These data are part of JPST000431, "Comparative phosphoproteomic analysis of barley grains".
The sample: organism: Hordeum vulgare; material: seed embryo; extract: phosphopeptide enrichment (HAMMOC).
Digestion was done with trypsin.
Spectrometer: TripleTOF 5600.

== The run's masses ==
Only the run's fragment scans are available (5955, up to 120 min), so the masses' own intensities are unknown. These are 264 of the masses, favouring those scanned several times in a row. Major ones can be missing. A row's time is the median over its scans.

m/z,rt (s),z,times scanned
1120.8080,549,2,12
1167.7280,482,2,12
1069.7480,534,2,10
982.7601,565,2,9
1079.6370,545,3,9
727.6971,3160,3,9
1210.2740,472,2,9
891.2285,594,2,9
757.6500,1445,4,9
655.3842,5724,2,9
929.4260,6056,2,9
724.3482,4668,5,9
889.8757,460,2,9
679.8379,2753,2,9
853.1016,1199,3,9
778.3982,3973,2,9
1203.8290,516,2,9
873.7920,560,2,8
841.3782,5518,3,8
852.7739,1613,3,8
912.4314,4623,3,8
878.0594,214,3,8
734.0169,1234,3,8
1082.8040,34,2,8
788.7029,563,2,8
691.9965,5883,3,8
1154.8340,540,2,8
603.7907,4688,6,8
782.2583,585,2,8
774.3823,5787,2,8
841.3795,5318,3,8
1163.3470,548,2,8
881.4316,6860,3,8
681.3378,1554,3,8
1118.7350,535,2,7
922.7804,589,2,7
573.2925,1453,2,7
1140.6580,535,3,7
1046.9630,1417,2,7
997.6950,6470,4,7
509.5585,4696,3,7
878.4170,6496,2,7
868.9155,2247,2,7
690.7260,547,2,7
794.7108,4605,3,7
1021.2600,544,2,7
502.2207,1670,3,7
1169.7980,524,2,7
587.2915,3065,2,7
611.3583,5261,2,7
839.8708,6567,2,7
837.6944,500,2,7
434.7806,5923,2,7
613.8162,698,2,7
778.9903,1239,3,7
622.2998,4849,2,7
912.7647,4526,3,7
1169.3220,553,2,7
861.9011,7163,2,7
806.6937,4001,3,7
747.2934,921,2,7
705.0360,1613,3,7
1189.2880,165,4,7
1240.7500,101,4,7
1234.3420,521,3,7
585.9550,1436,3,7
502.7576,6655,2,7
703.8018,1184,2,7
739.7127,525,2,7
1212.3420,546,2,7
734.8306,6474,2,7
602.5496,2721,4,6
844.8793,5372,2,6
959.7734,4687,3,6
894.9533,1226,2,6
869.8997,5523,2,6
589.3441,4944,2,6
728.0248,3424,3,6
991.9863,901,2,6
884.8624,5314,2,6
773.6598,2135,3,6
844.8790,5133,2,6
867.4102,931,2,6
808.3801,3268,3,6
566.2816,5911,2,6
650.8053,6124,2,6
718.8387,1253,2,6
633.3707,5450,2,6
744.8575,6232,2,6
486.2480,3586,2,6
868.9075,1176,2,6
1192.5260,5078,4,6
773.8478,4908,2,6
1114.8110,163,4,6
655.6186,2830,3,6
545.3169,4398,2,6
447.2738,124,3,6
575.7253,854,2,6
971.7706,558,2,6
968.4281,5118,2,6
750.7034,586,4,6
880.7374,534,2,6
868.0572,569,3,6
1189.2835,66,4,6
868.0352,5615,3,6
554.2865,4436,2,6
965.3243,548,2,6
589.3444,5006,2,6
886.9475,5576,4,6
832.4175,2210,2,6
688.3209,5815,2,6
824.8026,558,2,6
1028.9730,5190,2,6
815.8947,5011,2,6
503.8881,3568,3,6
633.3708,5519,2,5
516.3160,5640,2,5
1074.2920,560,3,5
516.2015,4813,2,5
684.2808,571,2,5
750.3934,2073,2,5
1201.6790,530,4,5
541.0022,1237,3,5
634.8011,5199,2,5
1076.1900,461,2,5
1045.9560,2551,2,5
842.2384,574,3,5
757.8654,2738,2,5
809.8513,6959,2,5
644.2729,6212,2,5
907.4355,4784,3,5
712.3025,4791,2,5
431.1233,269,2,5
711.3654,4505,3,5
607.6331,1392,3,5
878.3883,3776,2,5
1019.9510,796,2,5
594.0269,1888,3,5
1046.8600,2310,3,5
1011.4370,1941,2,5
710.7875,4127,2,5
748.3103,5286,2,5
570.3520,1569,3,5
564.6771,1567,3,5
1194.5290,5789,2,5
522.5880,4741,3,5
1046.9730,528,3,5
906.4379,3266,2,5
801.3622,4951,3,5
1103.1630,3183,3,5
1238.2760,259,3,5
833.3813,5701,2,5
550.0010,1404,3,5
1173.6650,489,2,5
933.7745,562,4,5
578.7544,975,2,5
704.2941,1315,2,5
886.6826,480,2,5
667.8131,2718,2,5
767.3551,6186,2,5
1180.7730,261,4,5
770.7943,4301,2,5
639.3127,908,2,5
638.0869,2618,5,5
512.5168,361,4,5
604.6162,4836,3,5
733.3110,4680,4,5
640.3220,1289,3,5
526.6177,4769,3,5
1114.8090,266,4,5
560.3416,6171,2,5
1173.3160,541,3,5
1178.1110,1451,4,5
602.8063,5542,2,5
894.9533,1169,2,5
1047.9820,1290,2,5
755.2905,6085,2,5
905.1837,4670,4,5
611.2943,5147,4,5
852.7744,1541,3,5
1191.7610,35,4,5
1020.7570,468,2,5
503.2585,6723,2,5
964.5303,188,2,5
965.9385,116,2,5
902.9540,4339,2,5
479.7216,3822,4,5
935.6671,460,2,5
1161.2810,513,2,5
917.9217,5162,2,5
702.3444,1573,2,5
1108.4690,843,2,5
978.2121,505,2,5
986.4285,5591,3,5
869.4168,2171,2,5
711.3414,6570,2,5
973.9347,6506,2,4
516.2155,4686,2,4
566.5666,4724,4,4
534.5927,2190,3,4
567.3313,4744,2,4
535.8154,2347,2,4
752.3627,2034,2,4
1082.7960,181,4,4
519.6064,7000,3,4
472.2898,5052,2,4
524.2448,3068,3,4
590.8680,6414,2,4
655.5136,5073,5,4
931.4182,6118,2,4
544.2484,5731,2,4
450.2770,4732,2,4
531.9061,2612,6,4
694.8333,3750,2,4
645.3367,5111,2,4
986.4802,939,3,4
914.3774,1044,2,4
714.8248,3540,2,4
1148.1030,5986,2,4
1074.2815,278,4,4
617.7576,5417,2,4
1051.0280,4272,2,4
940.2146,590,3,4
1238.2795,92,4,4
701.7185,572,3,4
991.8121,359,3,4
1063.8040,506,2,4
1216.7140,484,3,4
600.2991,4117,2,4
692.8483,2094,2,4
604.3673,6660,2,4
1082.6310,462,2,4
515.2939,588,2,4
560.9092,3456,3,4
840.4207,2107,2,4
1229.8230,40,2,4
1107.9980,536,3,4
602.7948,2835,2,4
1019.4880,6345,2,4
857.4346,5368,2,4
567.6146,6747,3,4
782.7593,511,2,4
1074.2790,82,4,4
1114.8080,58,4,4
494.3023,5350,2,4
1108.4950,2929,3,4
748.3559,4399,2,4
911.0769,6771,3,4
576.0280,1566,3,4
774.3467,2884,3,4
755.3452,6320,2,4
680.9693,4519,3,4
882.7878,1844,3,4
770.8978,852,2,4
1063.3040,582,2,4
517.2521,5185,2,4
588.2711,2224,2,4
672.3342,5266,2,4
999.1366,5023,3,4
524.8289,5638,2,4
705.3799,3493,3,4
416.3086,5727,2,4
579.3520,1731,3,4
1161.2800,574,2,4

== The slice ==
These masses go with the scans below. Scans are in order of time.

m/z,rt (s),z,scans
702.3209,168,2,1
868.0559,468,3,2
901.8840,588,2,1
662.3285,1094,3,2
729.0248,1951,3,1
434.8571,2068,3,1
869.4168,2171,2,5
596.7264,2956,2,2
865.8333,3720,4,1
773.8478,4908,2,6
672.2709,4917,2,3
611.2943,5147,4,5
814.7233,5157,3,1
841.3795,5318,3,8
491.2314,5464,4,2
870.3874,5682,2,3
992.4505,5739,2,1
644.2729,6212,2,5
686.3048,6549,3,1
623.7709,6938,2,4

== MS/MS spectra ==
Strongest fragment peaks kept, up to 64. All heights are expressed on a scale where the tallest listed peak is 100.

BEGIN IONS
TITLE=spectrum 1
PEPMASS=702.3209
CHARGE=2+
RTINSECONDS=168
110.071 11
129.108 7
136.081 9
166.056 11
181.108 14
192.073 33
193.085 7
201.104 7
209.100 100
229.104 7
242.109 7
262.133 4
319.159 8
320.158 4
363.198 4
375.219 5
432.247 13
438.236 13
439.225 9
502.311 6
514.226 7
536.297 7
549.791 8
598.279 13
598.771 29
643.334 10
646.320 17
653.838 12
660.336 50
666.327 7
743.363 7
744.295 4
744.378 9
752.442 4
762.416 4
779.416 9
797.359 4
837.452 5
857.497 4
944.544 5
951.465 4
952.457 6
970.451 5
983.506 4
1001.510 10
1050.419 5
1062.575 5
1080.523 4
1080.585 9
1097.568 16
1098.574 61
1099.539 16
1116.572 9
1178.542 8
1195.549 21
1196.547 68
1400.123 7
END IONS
Peptide candidates: {"AHPGSLT[Phospho]PMLGDK": 0.70, "AHPGS[Phospho]LTPMLGDK": 0.20}
Interpreted peaks, assuming the first: 110.071 -> Imm-H | 181.108 -> a2 | 209.100 -> b2 | 319.159 -> y3 | 432.247 -> y4 | 598.279 -> y11 2+ | 646.320 -> b7-H3PO4 | 660.336 -> y6 | 743.363 -> y7-H3PO4 | 744.295 -> b7 | 1097.568 -> y11-H3PO4 | 1195.549 -> y11

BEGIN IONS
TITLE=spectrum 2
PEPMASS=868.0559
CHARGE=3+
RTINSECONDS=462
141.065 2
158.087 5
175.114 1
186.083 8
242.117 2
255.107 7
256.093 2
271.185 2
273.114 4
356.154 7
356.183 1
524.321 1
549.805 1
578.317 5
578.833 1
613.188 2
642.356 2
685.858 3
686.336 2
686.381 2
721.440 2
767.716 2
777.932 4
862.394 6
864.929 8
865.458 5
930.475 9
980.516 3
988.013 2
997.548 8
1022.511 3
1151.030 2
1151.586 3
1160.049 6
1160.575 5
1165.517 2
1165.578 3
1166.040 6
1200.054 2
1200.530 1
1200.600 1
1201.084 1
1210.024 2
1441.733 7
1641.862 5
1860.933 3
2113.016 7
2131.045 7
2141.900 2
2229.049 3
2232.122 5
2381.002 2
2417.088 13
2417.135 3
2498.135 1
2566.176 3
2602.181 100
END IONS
Peptide candidates: {"NASTSS[Phospho]DMSSLASQGTPSNSAPLRR": 0.75, "NASTS[Phospho]SDMSSLASQGTPSNSAPLRR": 0.10, "NAST[Phospho]SSDMSSLASQGTPSNSAPLRR": 0.10}
Interpreted peaks, assuming the first: 255.107 -> b3-H2O | 256.093 -> b3-NH3 | 271.185 -> y4 2+ | 356.154 -> b4-H2O | 524.321 -> y4-NH3 | 549.805 -> y10 2+ | 578.317 -> y11 2+ | 642.356 -> y12 2+ | 685.858 -> y13 2+ | 777.932 -> y15 2+ | 862.394 -> prec-NH3 3+ | 930.475 -> y18 2+ | 980.516 -> y9-NH3 | 997.548 -> y9 | 1022.511 -> y20-H3PO4 2+ | 1160.049 -> y23-H3PO4 2+ | 1165.517 -> y22 2+ | 1200.054 -> y23-H2O 2+ | 1200.530 -> y23-NH3 2+ | 1441.733 -> y14 | 1641.862 -> y16 | 2131.045 -> y21-H3PO4 | 2417.088 -> y23

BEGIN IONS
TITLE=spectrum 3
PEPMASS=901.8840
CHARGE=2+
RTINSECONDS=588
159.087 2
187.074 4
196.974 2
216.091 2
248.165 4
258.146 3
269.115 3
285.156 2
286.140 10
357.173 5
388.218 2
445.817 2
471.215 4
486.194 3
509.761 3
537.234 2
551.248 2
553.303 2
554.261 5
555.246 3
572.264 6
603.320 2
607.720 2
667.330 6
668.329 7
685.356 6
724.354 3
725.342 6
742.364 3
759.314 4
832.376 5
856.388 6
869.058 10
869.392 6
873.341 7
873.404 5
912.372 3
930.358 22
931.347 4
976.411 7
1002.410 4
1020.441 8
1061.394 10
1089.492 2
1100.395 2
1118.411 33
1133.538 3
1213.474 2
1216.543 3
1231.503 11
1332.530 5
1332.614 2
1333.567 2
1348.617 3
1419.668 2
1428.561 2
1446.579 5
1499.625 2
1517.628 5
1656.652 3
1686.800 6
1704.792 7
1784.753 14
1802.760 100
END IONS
Peptide candidates: {"DAVANTLGMGGDNTS[Phospho]ATK": 0.60, "DAVANTLGMGGDNTS[Phospho]TAK": 0.20, "DAVANTLGMGGDNTSAT[Phospho]K": 0.15}
Interpreted peaks, assuming the first: 187.074 -> b2 | 248.165 -> y2 | 258.146 -> a3 | 285.156 -> internal-VAN | 286.140 -> b3 | 357.173 -> b4 | 388.218 -> y4-H3PO4 | 471.215 -> b5 | 486.194 -> y4 | 554.261 -> b6-H2O | 555.246 -> b6-NH3 | 572.264 -> b6 | 603.320 -> y6-H3PO4 | 667.330 -> b7-H2O | 668.329 -> b7-NH3 | 685.356 -> b7 | 724.354 -> b8-H2O | 725.342 -> b8-NH3 | 742.364 -> b8 | 759.314 -> y15 2+ | 832.376 -> y9-H3PO4 | 856.388 -> b9-NH3 | 873.341 -> y8 | 873.404 -> b9 | 930.358 -> y9 | 1020.441 -> y11-H3PO4 | 1061.394 -> y10 | 1100.395 -> y11-H2O | 1118.411 -> y11 | 1133.538 -> y12-H3PO4 | 1213.474 -> y12-H2O | 1216.543 -> b13 | 1231.503 -> y12 | 1332.530 -> y13 | 1348.617 -> y14-H3PO4 | 1419.668 -> y15-H3PO4 | 1428.561 -> y14-H2O | 1446.579 -> y14 | 1499.625 -> y15-H2O | 1517.628 -> y15 | 1656.652 -> b17 | 1802.760 -> prec

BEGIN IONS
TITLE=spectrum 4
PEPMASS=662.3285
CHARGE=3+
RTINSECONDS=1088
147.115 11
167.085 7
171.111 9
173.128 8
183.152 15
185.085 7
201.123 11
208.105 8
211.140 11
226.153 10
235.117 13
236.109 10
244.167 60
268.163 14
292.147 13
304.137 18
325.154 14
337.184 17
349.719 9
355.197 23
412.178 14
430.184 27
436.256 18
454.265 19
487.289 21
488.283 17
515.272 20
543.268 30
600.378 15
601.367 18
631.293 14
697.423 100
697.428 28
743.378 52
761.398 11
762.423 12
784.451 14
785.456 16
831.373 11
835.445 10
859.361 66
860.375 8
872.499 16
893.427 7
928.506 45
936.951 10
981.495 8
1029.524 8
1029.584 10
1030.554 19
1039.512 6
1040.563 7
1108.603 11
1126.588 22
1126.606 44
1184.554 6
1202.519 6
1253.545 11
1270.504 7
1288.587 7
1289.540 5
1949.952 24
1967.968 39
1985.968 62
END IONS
Peptide candidates: {"LSSS[Phospho]PHGIPTGSSPIGSVPK": 0.75, "LSS[Phospho]SPHGIPTGSSPIGSVPK": 0.20}
Interpreted peaks, assuming the first: 147.115 -> y1 | 173.128 -> a2 | 201.123 -> b2 | 226.153 -> y2-H2O | 244.167 -> y2 | 268.163 -> internal-GIP | 355.197 -> internal-SPIG | 430.184 -> b8 2+ | 436.256 -> y9 2+ | 454.265 -> internal-PIGSV | 487.289 -> y5 | 600.378 -> y6 | 697.423 -> y7 | 761.398 -> b8-H3PO4 | 784.451 -> y8 | 831.373 -> a8 | 859.361 -> b8 | 928.506 -> y10 | 1108.603 -> y12-H2O | 1126.606 -> y12

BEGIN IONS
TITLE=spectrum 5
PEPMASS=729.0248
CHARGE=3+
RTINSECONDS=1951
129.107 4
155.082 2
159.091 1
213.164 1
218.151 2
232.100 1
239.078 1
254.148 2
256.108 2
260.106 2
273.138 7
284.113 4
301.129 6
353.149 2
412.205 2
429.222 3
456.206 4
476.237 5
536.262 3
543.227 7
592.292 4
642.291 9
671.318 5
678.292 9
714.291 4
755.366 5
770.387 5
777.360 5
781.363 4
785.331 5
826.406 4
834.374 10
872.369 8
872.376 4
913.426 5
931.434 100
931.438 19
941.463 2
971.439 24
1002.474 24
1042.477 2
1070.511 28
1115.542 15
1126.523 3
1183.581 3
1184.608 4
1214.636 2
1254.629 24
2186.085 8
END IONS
Peptide candidates: {"NWKPGEC[Carbamidomethyl]VVIAPGVSDEEAK": 0.99}
Interpreted peaks: 155.082 -> internal-PG | 159.091 -> Imm-W | 218.151 -> y2 | 254.148 -> internal-PGV | 260.106 -> internal-C[Carbamidomethyl]V | 273.138 -> a2 | 301.129 -> b2 | 412.205 -> b3-NH3 | 429.222 -> b3 | 456.206 -> internal-PGVSD | 476.237 -> y4 | 592.292 -> b10 2+ | 642.291 -> internal-PGEC[Carbamidomethyl]VV | 678.292 -> y6 | 777.360 -> y7 | 834.374 -> y8 | 872.369 -> b7 | 913.426 -> y9-H2O | 931.438 -> y9 | 971.439 -> b8 | 1002.474 -> y10 | 1070.511 -> b9 | 1115.542 -> y11 | 1183.581 -> b10 | 1214.636 -> y12 | 1254.629 -> b11

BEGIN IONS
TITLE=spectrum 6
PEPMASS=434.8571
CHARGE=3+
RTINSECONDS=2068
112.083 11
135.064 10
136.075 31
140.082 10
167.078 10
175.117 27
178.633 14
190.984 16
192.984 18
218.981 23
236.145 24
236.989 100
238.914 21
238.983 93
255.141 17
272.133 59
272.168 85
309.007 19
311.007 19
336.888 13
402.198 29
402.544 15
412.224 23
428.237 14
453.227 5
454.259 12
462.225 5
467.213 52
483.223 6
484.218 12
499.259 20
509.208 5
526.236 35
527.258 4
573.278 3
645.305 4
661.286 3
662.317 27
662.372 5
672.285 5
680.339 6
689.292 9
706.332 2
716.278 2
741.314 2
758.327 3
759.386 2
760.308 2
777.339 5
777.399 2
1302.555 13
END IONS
Peptide candidates: {"RRDDYSAS[Phospho]PR": 0.99}
Interpreted peaks: 136.075 -> Imm-Y | 175.117 -> y1 | 255.141 -> y2-NH3 | 272.133 -> b4 2+ | 272.168 -> y2 | 402.198 -> prec-H3PO4 3+ | 412.224 -> y4-H3PO4 | 428.237 -> b3 | 467.213 -> b8-H3PO4 2+ | 499.259 -> y5-H3PO4 | 526.236 -> b4-NH3 | 662.317 -> y6-H3PO4 | 689.292 -> b5-NH3 | 706.332 -> b5 | 760.308 -> y6 | 777.339 -> y7-H3PO4 | 1302.555 -> prec

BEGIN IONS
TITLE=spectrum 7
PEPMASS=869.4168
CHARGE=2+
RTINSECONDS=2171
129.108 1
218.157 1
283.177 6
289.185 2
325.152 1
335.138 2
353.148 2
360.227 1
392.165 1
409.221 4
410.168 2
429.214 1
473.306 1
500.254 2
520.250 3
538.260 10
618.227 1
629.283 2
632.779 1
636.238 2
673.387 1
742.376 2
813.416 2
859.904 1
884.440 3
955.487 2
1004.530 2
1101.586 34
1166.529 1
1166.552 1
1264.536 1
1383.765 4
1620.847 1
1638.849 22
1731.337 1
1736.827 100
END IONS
Peptide candidates: {"AEHT[Phospho]ILNEFELNVK isolated at M+1": 0.55}
Interpreted peaks: 360.227 -> y3 | 473.306 -> y4 | 859.904 -> prec-H2O 2+ | 1166.552 -> b10-H3PO4 | 1264.536 -> b10 | 1736.827 -> prec

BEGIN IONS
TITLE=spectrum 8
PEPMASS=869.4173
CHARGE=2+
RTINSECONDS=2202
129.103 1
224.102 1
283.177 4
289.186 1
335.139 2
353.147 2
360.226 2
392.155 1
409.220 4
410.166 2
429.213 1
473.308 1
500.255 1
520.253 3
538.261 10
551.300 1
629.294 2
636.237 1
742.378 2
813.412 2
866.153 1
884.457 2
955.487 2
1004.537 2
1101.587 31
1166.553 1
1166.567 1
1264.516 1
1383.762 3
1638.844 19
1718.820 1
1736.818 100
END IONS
Peptide candidates: {"AEHT[Phospho]ILNEFELNVK isolated at M+1": 0.60}
Interpreted peaks: 129.103 -> y1-H2O | 360.226 -> y3 | 473.308 -> y4 | 1166.553 -> b10-H3PO4 | 1264.516 -> b10 | 1736.818 -> prec

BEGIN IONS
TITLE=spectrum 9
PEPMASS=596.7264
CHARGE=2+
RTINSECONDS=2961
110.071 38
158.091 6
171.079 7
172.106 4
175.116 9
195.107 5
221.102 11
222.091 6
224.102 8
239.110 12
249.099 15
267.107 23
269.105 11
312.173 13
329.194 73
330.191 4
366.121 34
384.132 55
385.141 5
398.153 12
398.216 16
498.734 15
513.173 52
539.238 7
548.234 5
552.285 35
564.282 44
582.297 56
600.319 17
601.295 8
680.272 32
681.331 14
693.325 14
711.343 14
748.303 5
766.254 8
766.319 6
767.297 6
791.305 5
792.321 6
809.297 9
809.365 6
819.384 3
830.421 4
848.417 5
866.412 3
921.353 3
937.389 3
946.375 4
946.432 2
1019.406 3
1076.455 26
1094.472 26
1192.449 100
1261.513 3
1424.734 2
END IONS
Peptide candidates: {"DMHEPSS[Phospho]PGR": 0.95}
Interpreted peaks: 110.071 -> Imm-H | 158.091 -> y1-NH3 | 175.116 -> y1 | 249.099 -> internal-HE-H2O | 267.107 -> internal-HE | 269.105 -> internal-MH | 329.194 -> y3 | 366.121 -> b3-H2O | 384.132 -> b3 | 398.216 -> y4-H3PO4 | 513.173 -> b4 | 582.297 -> y6-H3PO4 | 680.272 -> y6 | 711.343 -> y7-H3PO4 | 791.305 -> y7-H2O | 946.375 -> y8

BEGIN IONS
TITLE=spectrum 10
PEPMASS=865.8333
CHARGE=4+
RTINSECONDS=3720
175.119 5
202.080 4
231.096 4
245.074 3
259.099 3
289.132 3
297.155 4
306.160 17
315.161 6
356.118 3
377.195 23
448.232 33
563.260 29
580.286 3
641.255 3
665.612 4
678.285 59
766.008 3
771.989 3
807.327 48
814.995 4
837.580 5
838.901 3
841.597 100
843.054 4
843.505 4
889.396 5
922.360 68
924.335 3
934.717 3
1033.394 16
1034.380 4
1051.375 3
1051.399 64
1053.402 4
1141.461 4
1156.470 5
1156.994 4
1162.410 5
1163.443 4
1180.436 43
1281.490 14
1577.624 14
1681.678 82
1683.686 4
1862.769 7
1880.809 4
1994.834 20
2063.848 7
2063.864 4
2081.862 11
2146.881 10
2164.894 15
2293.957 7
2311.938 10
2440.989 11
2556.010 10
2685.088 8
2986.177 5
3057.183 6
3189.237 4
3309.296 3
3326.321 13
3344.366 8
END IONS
Peptide candidates: {"NSIAGHGHDH[Oxidation]DHGQDTGGSNST[Phospho]EEDEDDAAMR isolated at M+2": 0.30, "NSIAGHGHDHDH[Oxidation]GQDTGGSNST[Phospho]EEDEDDAAMR isolated at M+2": 0.30}
Interpreted peaks, assuming the first: 175.119 -> y1 | 202.080 -> b2 | 245.074 -> internal-ED | 289.132 -> y2-NH3 | 297.155 -> b3-H2O | 306.160 -> y2 | 315.161 -> b3 | 377.195 -> y3 | 448.232 -> y4 | 563.260 -> y5 | 580.286 -> b6 | 678.285 -> y6 | 807.327 -> y7 | 889.396 -> b9 | 922.360 -> y8 | 1033.394 -> y9-H2O | 1034.380 -> y9-NH3 | 1051.399 -> y9 | 1180.436 -> y10 | 1577.624 -> b15-NH3

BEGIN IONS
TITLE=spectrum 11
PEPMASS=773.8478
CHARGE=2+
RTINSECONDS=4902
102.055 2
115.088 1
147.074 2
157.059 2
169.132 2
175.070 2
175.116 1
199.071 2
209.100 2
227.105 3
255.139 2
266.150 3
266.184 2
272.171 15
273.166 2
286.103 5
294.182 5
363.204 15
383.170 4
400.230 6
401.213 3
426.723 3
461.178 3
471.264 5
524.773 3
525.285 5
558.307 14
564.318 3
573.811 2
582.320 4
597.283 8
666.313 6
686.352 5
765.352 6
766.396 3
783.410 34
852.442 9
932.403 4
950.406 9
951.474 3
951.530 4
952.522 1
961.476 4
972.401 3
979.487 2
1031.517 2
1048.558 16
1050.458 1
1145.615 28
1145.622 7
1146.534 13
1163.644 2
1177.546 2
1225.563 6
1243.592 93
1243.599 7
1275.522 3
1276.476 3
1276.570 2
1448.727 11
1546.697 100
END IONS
Peptide candidates: {"SSEPPVS[Phospho]PQSAQPR": 0.99}
Interpreted peaks: 102.055 -> Imm-E | 147.074 -> a2 | 157.059 -> b2-H2O | 175.070 -> b2 | 175.116 -> y1 | 272.171 -> y2 | 286.103 -> b3-H2O | 294.182 -> internal-PPV | 400.230 -> y3 | 426.723 -> y8-H3PO4 2+ | 461.178 -> internal-PPVS[Phospho] | 471.264 -> y4 | 524.773 -> y10-H3PO4 2+ | 558.307 -> y5 | 597.283 -> b6 | 666.313 -> b7-H3PO4 | 686.352 -> y6 | 766.396 -> y7-NH3 | 783.410 -> y7 | 852.442 -> y8-H3PO4 | 932.403 -> y8-H2O | 950.406 -> y8 | 1048.558 -> y10-H3PO4 | 1145.615 -> y11-H3PO4 | 1146.534 -> y10 | 1177.546 -> b12-H3PO4 | 1225.563 -> y11-H2O | 1243.592 -> y11 | 1275.522 -> b12

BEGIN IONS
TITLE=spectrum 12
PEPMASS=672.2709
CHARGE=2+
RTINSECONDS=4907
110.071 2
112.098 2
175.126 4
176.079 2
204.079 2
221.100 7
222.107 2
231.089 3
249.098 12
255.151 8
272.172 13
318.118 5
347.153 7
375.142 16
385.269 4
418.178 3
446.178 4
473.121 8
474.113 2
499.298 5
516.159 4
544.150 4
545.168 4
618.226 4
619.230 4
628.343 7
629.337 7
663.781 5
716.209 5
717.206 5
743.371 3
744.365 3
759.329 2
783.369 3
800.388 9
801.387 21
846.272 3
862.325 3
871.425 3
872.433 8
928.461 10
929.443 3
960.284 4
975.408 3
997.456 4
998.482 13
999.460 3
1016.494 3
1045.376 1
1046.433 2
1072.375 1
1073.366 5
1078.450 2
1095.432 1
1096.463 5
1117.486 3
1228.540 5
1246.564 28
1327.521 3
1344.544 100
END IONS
Peptide candidates: {"[Gln->pyro-Glu]-QHS[Phospho]GAGDENLPR": 0.99}
Interpreted peaks: 110.071 -> Imm-H | 221.100 -> a2 | 231.089 -> b2-H2O | 249.098 -> b2 | 272.172 -> y2 | 318.118 -> b3-H3PO4 | 375.142 -> b4-H3PO4 | 446.178 -> b5-H3PO4 | 473.121 -> b4 | 499.298 -> y4 | 516.159 -> a5 | 544.150 -> b5 | 618.226 -> b7-H3PO4 | 628.343 -> y5 | 716.209 -> b7 | 743.371 -> y6 | 783.369 -> y7-NH3 | 800.388 -> y7 | 871.425 -> y8 | 928.461 -> y9 | 997.456 -> y10-H3PO4 | 1072.375 -> b10 | 1095.432 -> y10

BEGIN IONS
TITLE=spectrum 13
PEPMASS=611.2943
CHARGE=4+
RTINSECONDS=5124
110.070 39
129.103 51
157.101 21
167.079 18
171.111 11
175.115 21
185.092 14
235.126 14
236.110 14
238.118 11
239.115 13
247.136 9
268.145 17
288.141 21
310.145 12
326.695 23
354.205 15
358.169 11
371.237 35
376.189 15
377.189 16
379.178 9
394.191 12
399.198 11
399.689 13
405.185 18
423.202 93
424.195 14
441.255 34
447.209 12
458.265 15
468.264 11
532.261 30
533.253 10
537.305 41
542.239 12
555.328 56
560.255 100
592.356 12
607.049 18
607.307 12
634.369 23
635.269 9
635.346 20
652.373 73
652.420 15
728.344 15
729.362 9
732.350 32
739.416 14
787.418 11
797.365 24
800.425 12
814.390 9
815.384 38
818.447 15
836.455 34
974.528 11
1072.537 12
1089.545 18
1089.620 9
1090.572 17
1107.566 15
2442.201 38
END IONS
Peptide candidates: {"[Acetyl]-AATHHPASPTGGKPSS[Phospho]PSPPSPVR": 0.45, "[Acetyl]-AATHHPASPT[Phospho]GGKPSSPSPPSPVR": 0.25, "[Acetyl]-AATHHPASPTGGKPS[Phospho]SPSPPSPVR": 0.15}
Interpreted peaks, assuming the first: 110.070 -> Imm-H | 167.079 -> b2-H2O | 185.092 -> b2 | 239.115 -> internal-TH | 326.695 -> y6 2+ | 371.237 -> y3 | 405.185 -> b4-H2O | 423.202 -> b4 | 447.209 -> internal-ATHH | 458.265 -> y4 | 532.261 -> a5 | 537.305 -> y5-H2O | 542.239 -> b5-H2O | 555.328 -> y5 | 560.255 -> b5 | 607.049 -> prec-NH3 4+ | 634.369 -> y6-H2O | 635.346 -> y6-NH3 | 652.373 -> y6 | 728.344 -> b7 | 739.416 -> y7 | 797.365 -> b8-H2O | 814.390 -> y16 2+ | 815.384 -> b8 | 818.447 -> y8-H2O | 836.455 -> y8

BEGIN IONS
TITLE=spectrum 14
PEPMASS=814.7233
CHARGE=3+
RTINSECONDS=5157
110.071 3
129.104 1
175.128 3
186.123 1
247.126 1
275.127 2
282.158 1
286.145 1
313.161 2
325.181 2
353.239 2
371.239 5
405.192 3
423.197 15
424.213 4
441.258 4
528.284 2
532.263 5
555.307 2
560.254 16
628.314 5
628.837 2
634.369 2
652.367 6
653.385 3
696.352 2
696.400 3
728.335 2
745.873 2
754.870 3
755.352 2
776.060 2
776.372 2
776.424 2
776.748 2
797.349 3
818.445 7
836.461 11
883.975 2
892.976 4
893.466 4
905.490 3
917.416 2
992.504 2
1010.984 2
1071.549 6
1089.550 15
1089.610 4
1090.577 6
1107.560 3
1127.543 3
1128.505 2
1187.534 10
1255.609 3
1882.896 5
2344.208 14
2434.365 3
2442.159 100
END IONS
Peptide candidates: {"[Acetyl]-AATHHPASPTGGKPSS[Phospho]PSPPSPVR": 0.85}
Interpreted peaks: 110.071 -> Imm-H | 186.123 -> y3 2+ | 286.145 -> b3 | 371.239 -> y3 | 405.192 -> b4-H2O | 423.197 -> b4 | 532.263 -> a5 | 560.254 -> b5 | 628.314 -> b13 2+ | 634.369 -> y6-H2O | 652.367 -> y6 | 728.335 -> b7 | 754.870 -> b16-H3PO4 2+ | 818.445 -> y8-H2O | 836.461 -> y8 | 892.976 -> y19-H3PO4 2+ | 905.490 -> y9-H3PO4 | 992.504 -> y10-H3PO4 | 1089.550 -> y11-H3PO4 | 1127.543 -> b12 | 1187.534 -> y11 | 1255.609 -> b13 | 1882.896 -> y19 | 2442.159 -> prec

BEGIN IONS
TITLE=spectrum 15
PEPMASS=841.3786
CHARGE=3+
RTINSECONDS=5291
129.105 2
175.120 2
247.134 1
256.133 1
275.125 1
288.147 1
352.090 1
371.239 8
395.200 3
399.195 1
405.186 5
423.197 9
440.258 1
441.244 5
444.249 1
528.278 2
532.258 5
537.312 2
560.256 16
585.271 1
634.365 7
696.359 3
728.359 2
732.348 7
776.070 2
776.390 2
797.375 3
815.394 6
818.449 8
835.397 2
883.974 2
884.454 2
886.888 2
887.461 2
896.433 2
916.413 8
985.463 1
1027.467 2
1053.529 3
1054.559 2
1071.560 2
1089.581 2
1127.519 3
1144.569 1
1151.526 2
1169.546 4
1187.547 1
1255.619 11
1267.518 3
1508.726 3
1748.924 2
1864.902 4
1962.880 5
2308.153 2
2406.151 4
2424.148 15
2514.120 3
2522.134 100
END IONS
Relative to scan 14, the neutral mass is about 79.97 Da heavier. The peaks in common include scan 14's b4, b5, b12, b13 and y3. Moved by the same mass: that scan's y6 to 732.348, y8 to 916.413, y11 to 1267.518, y19 to 1962.880.
Peptide candidates: {"[Acetyl]-AATHHPASPTGGKPSS[Phospho]PSPPS[Phospho]PVR": 0.85, "[Acetyl]-AATHHPASPTGGKPS[Phospho]SPSPPS[Phospho]PVR": 0.10}
Interpreted peaks, assuming the first: 175.120 -> y1 | 275.125 -> internal-HH | 352.090 -> internal-PSS[Phospho] | 371.239 -> y3 | 399.195 -> b8-H2O 2+ | 405.186 -> b4-H2O | 423.197 -> b4 | 440.258 -> y4-H3PO4 | 441.244 -> internal-PTGGK | 537.312 -> y5-H3PO4 | 560.256 -> b5 | 585.271 -> y11-H3PO4 2+ | 634.365 -> y6-H3PO4 | 728.359 -> b7 | 732.348 -> y6 | 797.375 -> b8-H2O | 815.394 -> b8 | 818.449 -> y8-H3PO4 | 886.888 -> b18-H2O 2+ | 916.413 -> y8 | 985.463 -> y9-H3PO4 | 1027.467 -> b21-H3PO4 2+ | 1127.519 -> b12 | 1169.546 -> y11-H3PO4 | 1255.619 -> b13 | 1267.518 -> y11 | 1508.726 -> b16-H3PO4 | 1864.902 -> y19-H3PO4 | 1962.880 -> y19 | 2522.134 -> prec

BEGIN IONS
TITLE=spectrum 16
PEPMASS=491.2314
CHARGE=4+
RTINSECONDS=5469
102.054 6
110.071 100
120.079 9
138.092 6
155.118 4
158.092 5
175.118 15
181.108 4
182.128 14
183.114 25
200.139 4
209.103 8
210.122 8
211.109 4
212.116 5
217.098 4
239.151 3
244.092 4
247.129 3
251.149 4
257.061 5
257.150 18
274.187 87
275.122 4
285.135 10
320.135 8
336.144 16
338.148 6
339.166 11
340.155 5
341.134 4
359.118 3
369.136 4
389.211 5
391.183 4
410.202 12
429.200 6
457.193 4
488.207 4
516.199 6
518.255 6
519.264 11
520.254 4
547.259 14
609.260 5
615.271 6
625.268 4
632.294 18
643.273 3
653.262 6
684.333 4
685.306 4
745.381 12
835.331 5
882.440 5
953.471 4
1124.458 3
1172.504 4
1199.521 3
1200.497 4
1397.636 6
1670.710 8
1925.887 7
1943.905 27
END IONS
Peptide candidates: {"QVEAHHFC[Carbamidomethyl]AHLNEDVR": 0.99}
Interpreted peaks: 102.054 -> Imm-E | 110.071 -> Imm-H | 120.079 -> Imm-F | 158.092 -> y1-NH3 | 175.118 -> y1 | 181.108 -> internal-AH-CO | 200.139 -> a2 | 209.103 -> internal-AH | 210.122 -> b2-H2O | 211.109 -> b2-NH3 | 244.092 -> internal-NE | 247.129 -> internal-HH-CO | 251.149 -> internal-HL | 274.187 -> y2 | 275.122 -> internal-HH | 285.135 -> internal-HF | 339.166 -> b3-H2O | 359.118 -> internal-NED | 389.211 -> y3 | 410.202 -> b4-H2O | 516.199 -> internal-HFC[Carbamidomethyl]A | 518.255 -> y4 | 547.259 -> b5-H2O | 609.260 -> b10 2+ | 615.271 -> y5-NH3 | 632.294 -> y5 | 685.306 -> b6-NH3 | 745.381 -> y6 | 882.440 -> y7 | 953.471 -> y8 | 1199.521 -> b10-H2O | 1200.497 -> b10-NH3 | 1397.636 -> y11 | 1670.710 -> b14-H2O

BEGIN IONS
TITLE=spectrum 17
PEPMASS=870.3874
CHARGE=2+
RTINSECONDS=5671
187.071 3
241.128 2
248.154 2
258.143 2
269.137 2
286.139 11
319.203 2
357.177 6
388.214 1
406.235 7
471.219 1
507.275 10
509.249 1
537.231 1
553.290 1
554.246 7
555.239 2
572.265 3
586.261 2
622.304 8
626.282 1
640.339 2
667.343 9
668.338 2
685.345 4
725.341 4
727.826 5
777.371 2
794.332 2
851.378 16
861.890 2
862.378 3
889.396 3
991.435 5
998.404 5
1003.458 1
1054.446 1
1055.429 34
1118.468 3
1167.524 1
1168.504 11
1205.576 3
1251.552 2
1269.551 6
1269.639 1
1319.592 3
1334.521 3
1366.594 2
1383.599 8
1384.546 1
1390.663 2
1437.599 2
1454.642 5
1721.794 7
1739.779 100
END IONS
Peptide candidates: {"DAVANTLGM[Oxidation]GGDN[Deamidated]TSATK": 0.99}
Interpreted peaks: 187.071 -> b2 | 258.143 -> a3 | 286.139 -> b3 | 319.203 -> y3 | 357.177 -> b4 | 388.214 -> y4-H2O | 406.235 -> y4 | 471.219 -> b5 | 507.275 -> y5 | 554.246 -> b6-H2O | 555.239 -> b6-NH3 | 572.265 -> b6 | 622.304 -> y6 | 626.282 -> y13-H2O 2+ | 667.343 -> b7-H2O | 685.345 -> b7 | 725.341 -> b8-NH3 | 727.826 -> y15 2+ | 777.371 -> y16 2+ | 851.378 -> y9 | 861.890 -> prec-NH3 2+ | 889.396 -> b9 | 991.435 -> y11-CH4SO | 998.404 -> y10 | 1003.458 -> b11 | 1055.429 -> y11 | 1118.468 -> b12 | 1168.504 -> y12 | 1251.552 -> y13-H2O | 1269.551 -> y13 | 1366.594 -> y14-NH3 | 1383.599 -> y14 | 1437.599 -> y15-NH3 | 1454.642 -> y15 | 1739.779 -> prec

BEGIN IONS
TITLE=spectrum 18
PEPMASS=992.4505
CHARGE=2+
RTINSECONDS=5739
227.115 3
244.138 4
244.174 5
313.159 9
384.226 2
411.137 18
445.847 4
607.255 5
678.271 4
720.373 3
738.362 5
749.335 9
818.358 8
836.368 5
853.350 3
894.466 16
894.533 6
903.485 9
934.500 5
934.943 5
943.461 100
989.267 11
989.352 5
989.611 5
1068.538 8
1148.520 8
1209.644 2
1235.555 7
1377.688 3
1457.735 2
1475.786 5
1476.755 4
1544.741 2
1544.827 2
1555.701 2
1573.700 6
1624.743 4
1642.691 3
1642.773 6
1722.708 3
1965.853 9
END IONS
Peptide candidates: {"SRS[Phospho]PVAASPVVNGEAAS[Phospho]PK": 0.98}
Interpreted peaks: 227.115 -> b2-NH3 | 244.138 -> b2 | 313.159 -> b3-H3PO4 | 384.226 -> y4-H3PO4 | 411.137 -> b3 | 607.255 -> b5 | 749.335 -> b7 | 818.358 -> b8-H2O | 836.368 -> b8 | 853.350 -> y8 | 934.500 -> b10-H3PO4 | 943.461 -> prec-H3PO4 2+ | 1148.520 -> y11 | 1235.555 -> y12 | 1475.786 -> b16-H3PO4 | 1555.701 -> b16-H2O | 1573.700 -> b16 | 1642.773 -> b17-H3PO4 | 1722.708 -> b17-H2O

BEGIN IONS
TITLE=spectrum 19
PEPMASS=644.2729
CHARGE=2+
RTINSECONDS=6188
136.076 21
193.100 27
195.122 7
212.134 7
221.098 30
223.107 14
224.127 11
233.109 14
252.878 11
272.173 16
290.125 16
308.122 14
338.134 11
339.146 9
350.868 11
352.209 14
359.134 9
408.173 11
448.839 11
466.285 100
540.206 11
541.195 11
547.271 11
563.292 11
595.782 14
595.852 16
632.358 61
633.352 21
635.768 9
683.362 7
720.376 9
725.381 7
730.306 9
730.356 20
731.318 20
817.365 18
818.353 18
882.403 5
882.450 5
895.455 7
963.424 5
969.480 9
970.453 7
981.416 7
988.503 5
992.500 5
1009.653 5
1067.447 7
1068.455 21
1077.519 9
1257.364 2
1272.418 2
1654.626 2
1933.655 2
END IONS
Peptide candidates: {"GYSYSPS[Phospho]PPPR": 0.95}
Interpreted peaks: 136.076 -> Imm-Y | 193.100 -> a2 | 272.173 -> y2 | 308.122 -> b3 | 338.134 -> internal-SYS | 466.285 -> y4 | 540.206 -> b5-H2O | 632.358 -> y6-H3PO4 | 635.768 -> prec-NH3 2+ | 817.365 -> y7 | 882.450 -> y8-H3PO4 | 969.480 -> y9-H3PO4 | 1067.447 -> y9

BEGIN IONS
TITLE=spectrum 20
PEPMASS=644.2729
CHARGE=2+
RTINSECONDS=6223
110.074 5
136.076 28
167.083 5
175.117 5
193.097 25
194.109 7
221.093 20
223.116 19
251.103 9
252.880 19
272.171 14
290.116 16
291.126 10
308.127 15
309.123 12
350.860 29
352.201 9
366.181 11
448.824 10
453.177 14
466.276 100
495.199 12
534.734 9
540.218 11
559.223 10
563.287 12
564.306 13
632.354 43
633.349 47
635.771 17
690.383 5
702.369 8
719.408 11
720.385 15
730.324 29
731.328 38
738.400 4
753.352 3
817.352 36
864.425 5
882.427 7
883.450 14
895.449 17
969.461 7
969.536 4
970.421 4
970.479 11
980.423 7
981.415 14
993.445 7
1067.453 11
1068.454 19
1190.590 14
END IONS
Same precursor as scan 19. The peaks in common include scan 19's b3, y2, y4, y7 and y9.
Peptide candidates: {"GYSYSPS[Phospho]PPPR": 0.99}
Interpreted peaks: 136.076 -> Imm-Y | 175.117 -> y1 | 193.097 -> a2 | 221.093 -> b2 | 251.103 -> internal-YS | 272.171 -> y2 | 290.116 -> b3-H2O | 308.127 -> b3 | 352.201 -> y3-NH3 | 453.177 -> b4-H2O | 466.276 -> y4 | 540.218 -> b5-H2O | 632.354 -> y6-H3PO4 | 635.771 -> prec-NH3 2+ | 730.324 -> y6 | 817.352 -> y7 | 969.461 -> y9-H3PO4 | 980.423 -> y8 | 1067.453 -> y9

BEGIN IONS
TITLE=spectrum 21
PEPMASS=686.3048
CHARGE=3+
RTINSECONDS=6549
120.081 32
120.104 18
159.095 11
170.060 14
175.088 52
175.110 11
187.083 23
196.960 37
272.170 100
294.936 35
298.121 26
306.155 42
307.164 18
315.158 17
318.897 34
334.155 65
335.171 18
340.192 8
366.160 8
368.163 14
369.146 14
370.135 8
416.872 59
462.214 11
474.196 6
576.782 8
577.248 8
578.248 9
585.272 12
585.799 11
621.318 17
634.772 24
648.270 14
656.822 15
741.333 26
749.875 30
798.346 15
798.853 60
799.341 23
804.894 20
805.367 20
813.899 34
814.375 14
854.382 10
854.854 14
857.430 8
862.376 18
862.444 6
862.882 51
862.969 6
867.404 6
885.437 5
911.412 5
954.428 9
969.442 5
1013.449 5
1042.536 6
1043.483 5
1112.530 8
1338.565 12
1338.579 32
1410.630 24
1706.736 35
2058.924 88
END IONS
Peptide candidates: {"FWQDAAAGANASQSGRS[Phospho]PR": 0.85}
Interpreted peaks: 120.081 -> Imm-F | 272.170 -> y2 | 306.155 -> a2 | 334.155 -> b2 | 462.214 -> b3 | 577.248 -> b4 | 578.248 -> y4-NH3 | 648.270 -> b5 | 798.346 -> y16 2+ | 862.376 -> y17 2+ | 954.428 -> y8 | 1338.579 -> y13 | 1706.736 -> y17-NH3

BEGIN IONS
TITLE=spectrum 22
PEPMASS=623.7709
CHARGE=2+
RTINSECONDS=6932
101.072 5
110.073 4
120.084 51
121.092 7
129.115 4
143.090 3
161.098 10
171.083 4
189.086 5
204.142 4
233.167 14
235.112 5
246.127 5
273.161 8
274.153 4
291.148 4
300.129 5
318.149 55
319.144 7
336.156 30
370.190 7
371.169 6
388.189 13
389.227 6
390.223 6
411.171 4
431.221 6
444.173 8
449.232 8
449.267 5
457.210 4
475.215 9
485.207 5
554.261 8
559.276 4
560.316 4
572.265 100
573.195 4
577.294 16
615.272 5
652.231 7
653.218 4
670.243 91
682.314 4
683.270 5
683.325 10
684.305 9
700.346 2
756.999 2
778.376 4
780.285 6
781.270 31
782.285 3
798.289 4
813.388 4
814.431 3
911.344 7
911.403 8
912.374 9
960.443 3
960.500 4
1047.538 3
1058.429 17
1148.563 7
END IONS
Peptide candidates: {"TSFLQPSDS[Phospho]GK": 0.90, "TSFLQPS[Phospho]DSGK": 0.10}
Interpreted peaks, assuming the first: 101.072 -> Imm-Q | 189.086 -> b2 | 318.149 -> b3-H2O | 336.156 -> b3 | 388.189 -> y4-H3PO4 | 431.221 -> b4-H2O | 449.232 -> b4 | 475.215 -> y5-H3PO4 | 572.265 -> y6-H3PO4 | 573.195 -> y5 | 577.294 -> b5 | 652.231 -> y6-H2O | 653.218 -> y6-NH3 | 670.243 -> y6 | 780.285 -> y7-H2O | 781.270 -> y7-NH3 | 798.289 -> y7 | 911.403 -> y8

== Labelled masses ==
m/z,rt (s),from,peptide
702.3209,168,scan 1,AHPGSLT[Phospho]PMLGDK (site uncertain)
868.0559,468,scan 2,NASTSS[Phospho]DMSSLASQGTPSNSAPLRR (site uncertain)
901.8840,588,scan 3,DAVANTLGMGGDNTS[Phospho]ATK (uncertain)
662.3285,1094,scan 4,LSSS[Phospho]PHGIPTGSSPIGSVPK (site uncertain)
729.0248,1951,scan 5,NWKPGEC[Carbamidomethyl]VVIAPGVSDEEAK
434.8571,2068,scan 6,RRDDYSAS[Phospho]PR
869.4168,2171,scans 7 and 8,AEHT[Phospho]ILNEFELNVK isolated at M+1 (uncertain)
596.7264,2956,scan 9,DMHEPSS[Phospho]PGR
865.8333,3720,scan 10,NSIAGHGHDH[Oxidation]DHGQDTGGSNST[Phospho]EEDEDDAAMR isolated at M+2 (only a guess)
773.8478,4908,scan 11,SSEPPVS[Phospho]PQSAQPR
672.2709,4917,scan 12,[Gln->pyro-Glu]-QHS[Phospho]GAGDENLPR
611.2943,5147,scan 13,[Acetyl]-AATHHPASPTGGKPSS[Phospho]PSPPSPVR (site uncertain)
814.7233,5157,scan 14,[Acetyl]-AATHHPASPTGGKPSS[Phospho]PSPPSPVR
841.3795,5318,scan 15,[Acetyl]-AATHHPASPTGGKPSS[Phospho]PSPPS[Phospho]PVR (site uncertain)
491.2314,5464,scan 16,QVEAHHFC[Carbamidomethyl]AHLNEDVR
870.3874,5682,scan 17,DAVANTLGM[Oxidation]GGDN[Deamidated]TSATK
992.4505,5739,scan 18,SRS[Phospho]PVAASPVVNGEAAS[Phospho]PK
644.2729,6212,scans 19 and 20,GYSYSPS[Phospho]PPPR
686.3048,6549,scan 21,FWQDAAAGANASQSGRS[Phospho]PR
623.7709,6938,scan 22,TSFLQPSDS[Phospho]GK (site uncertain)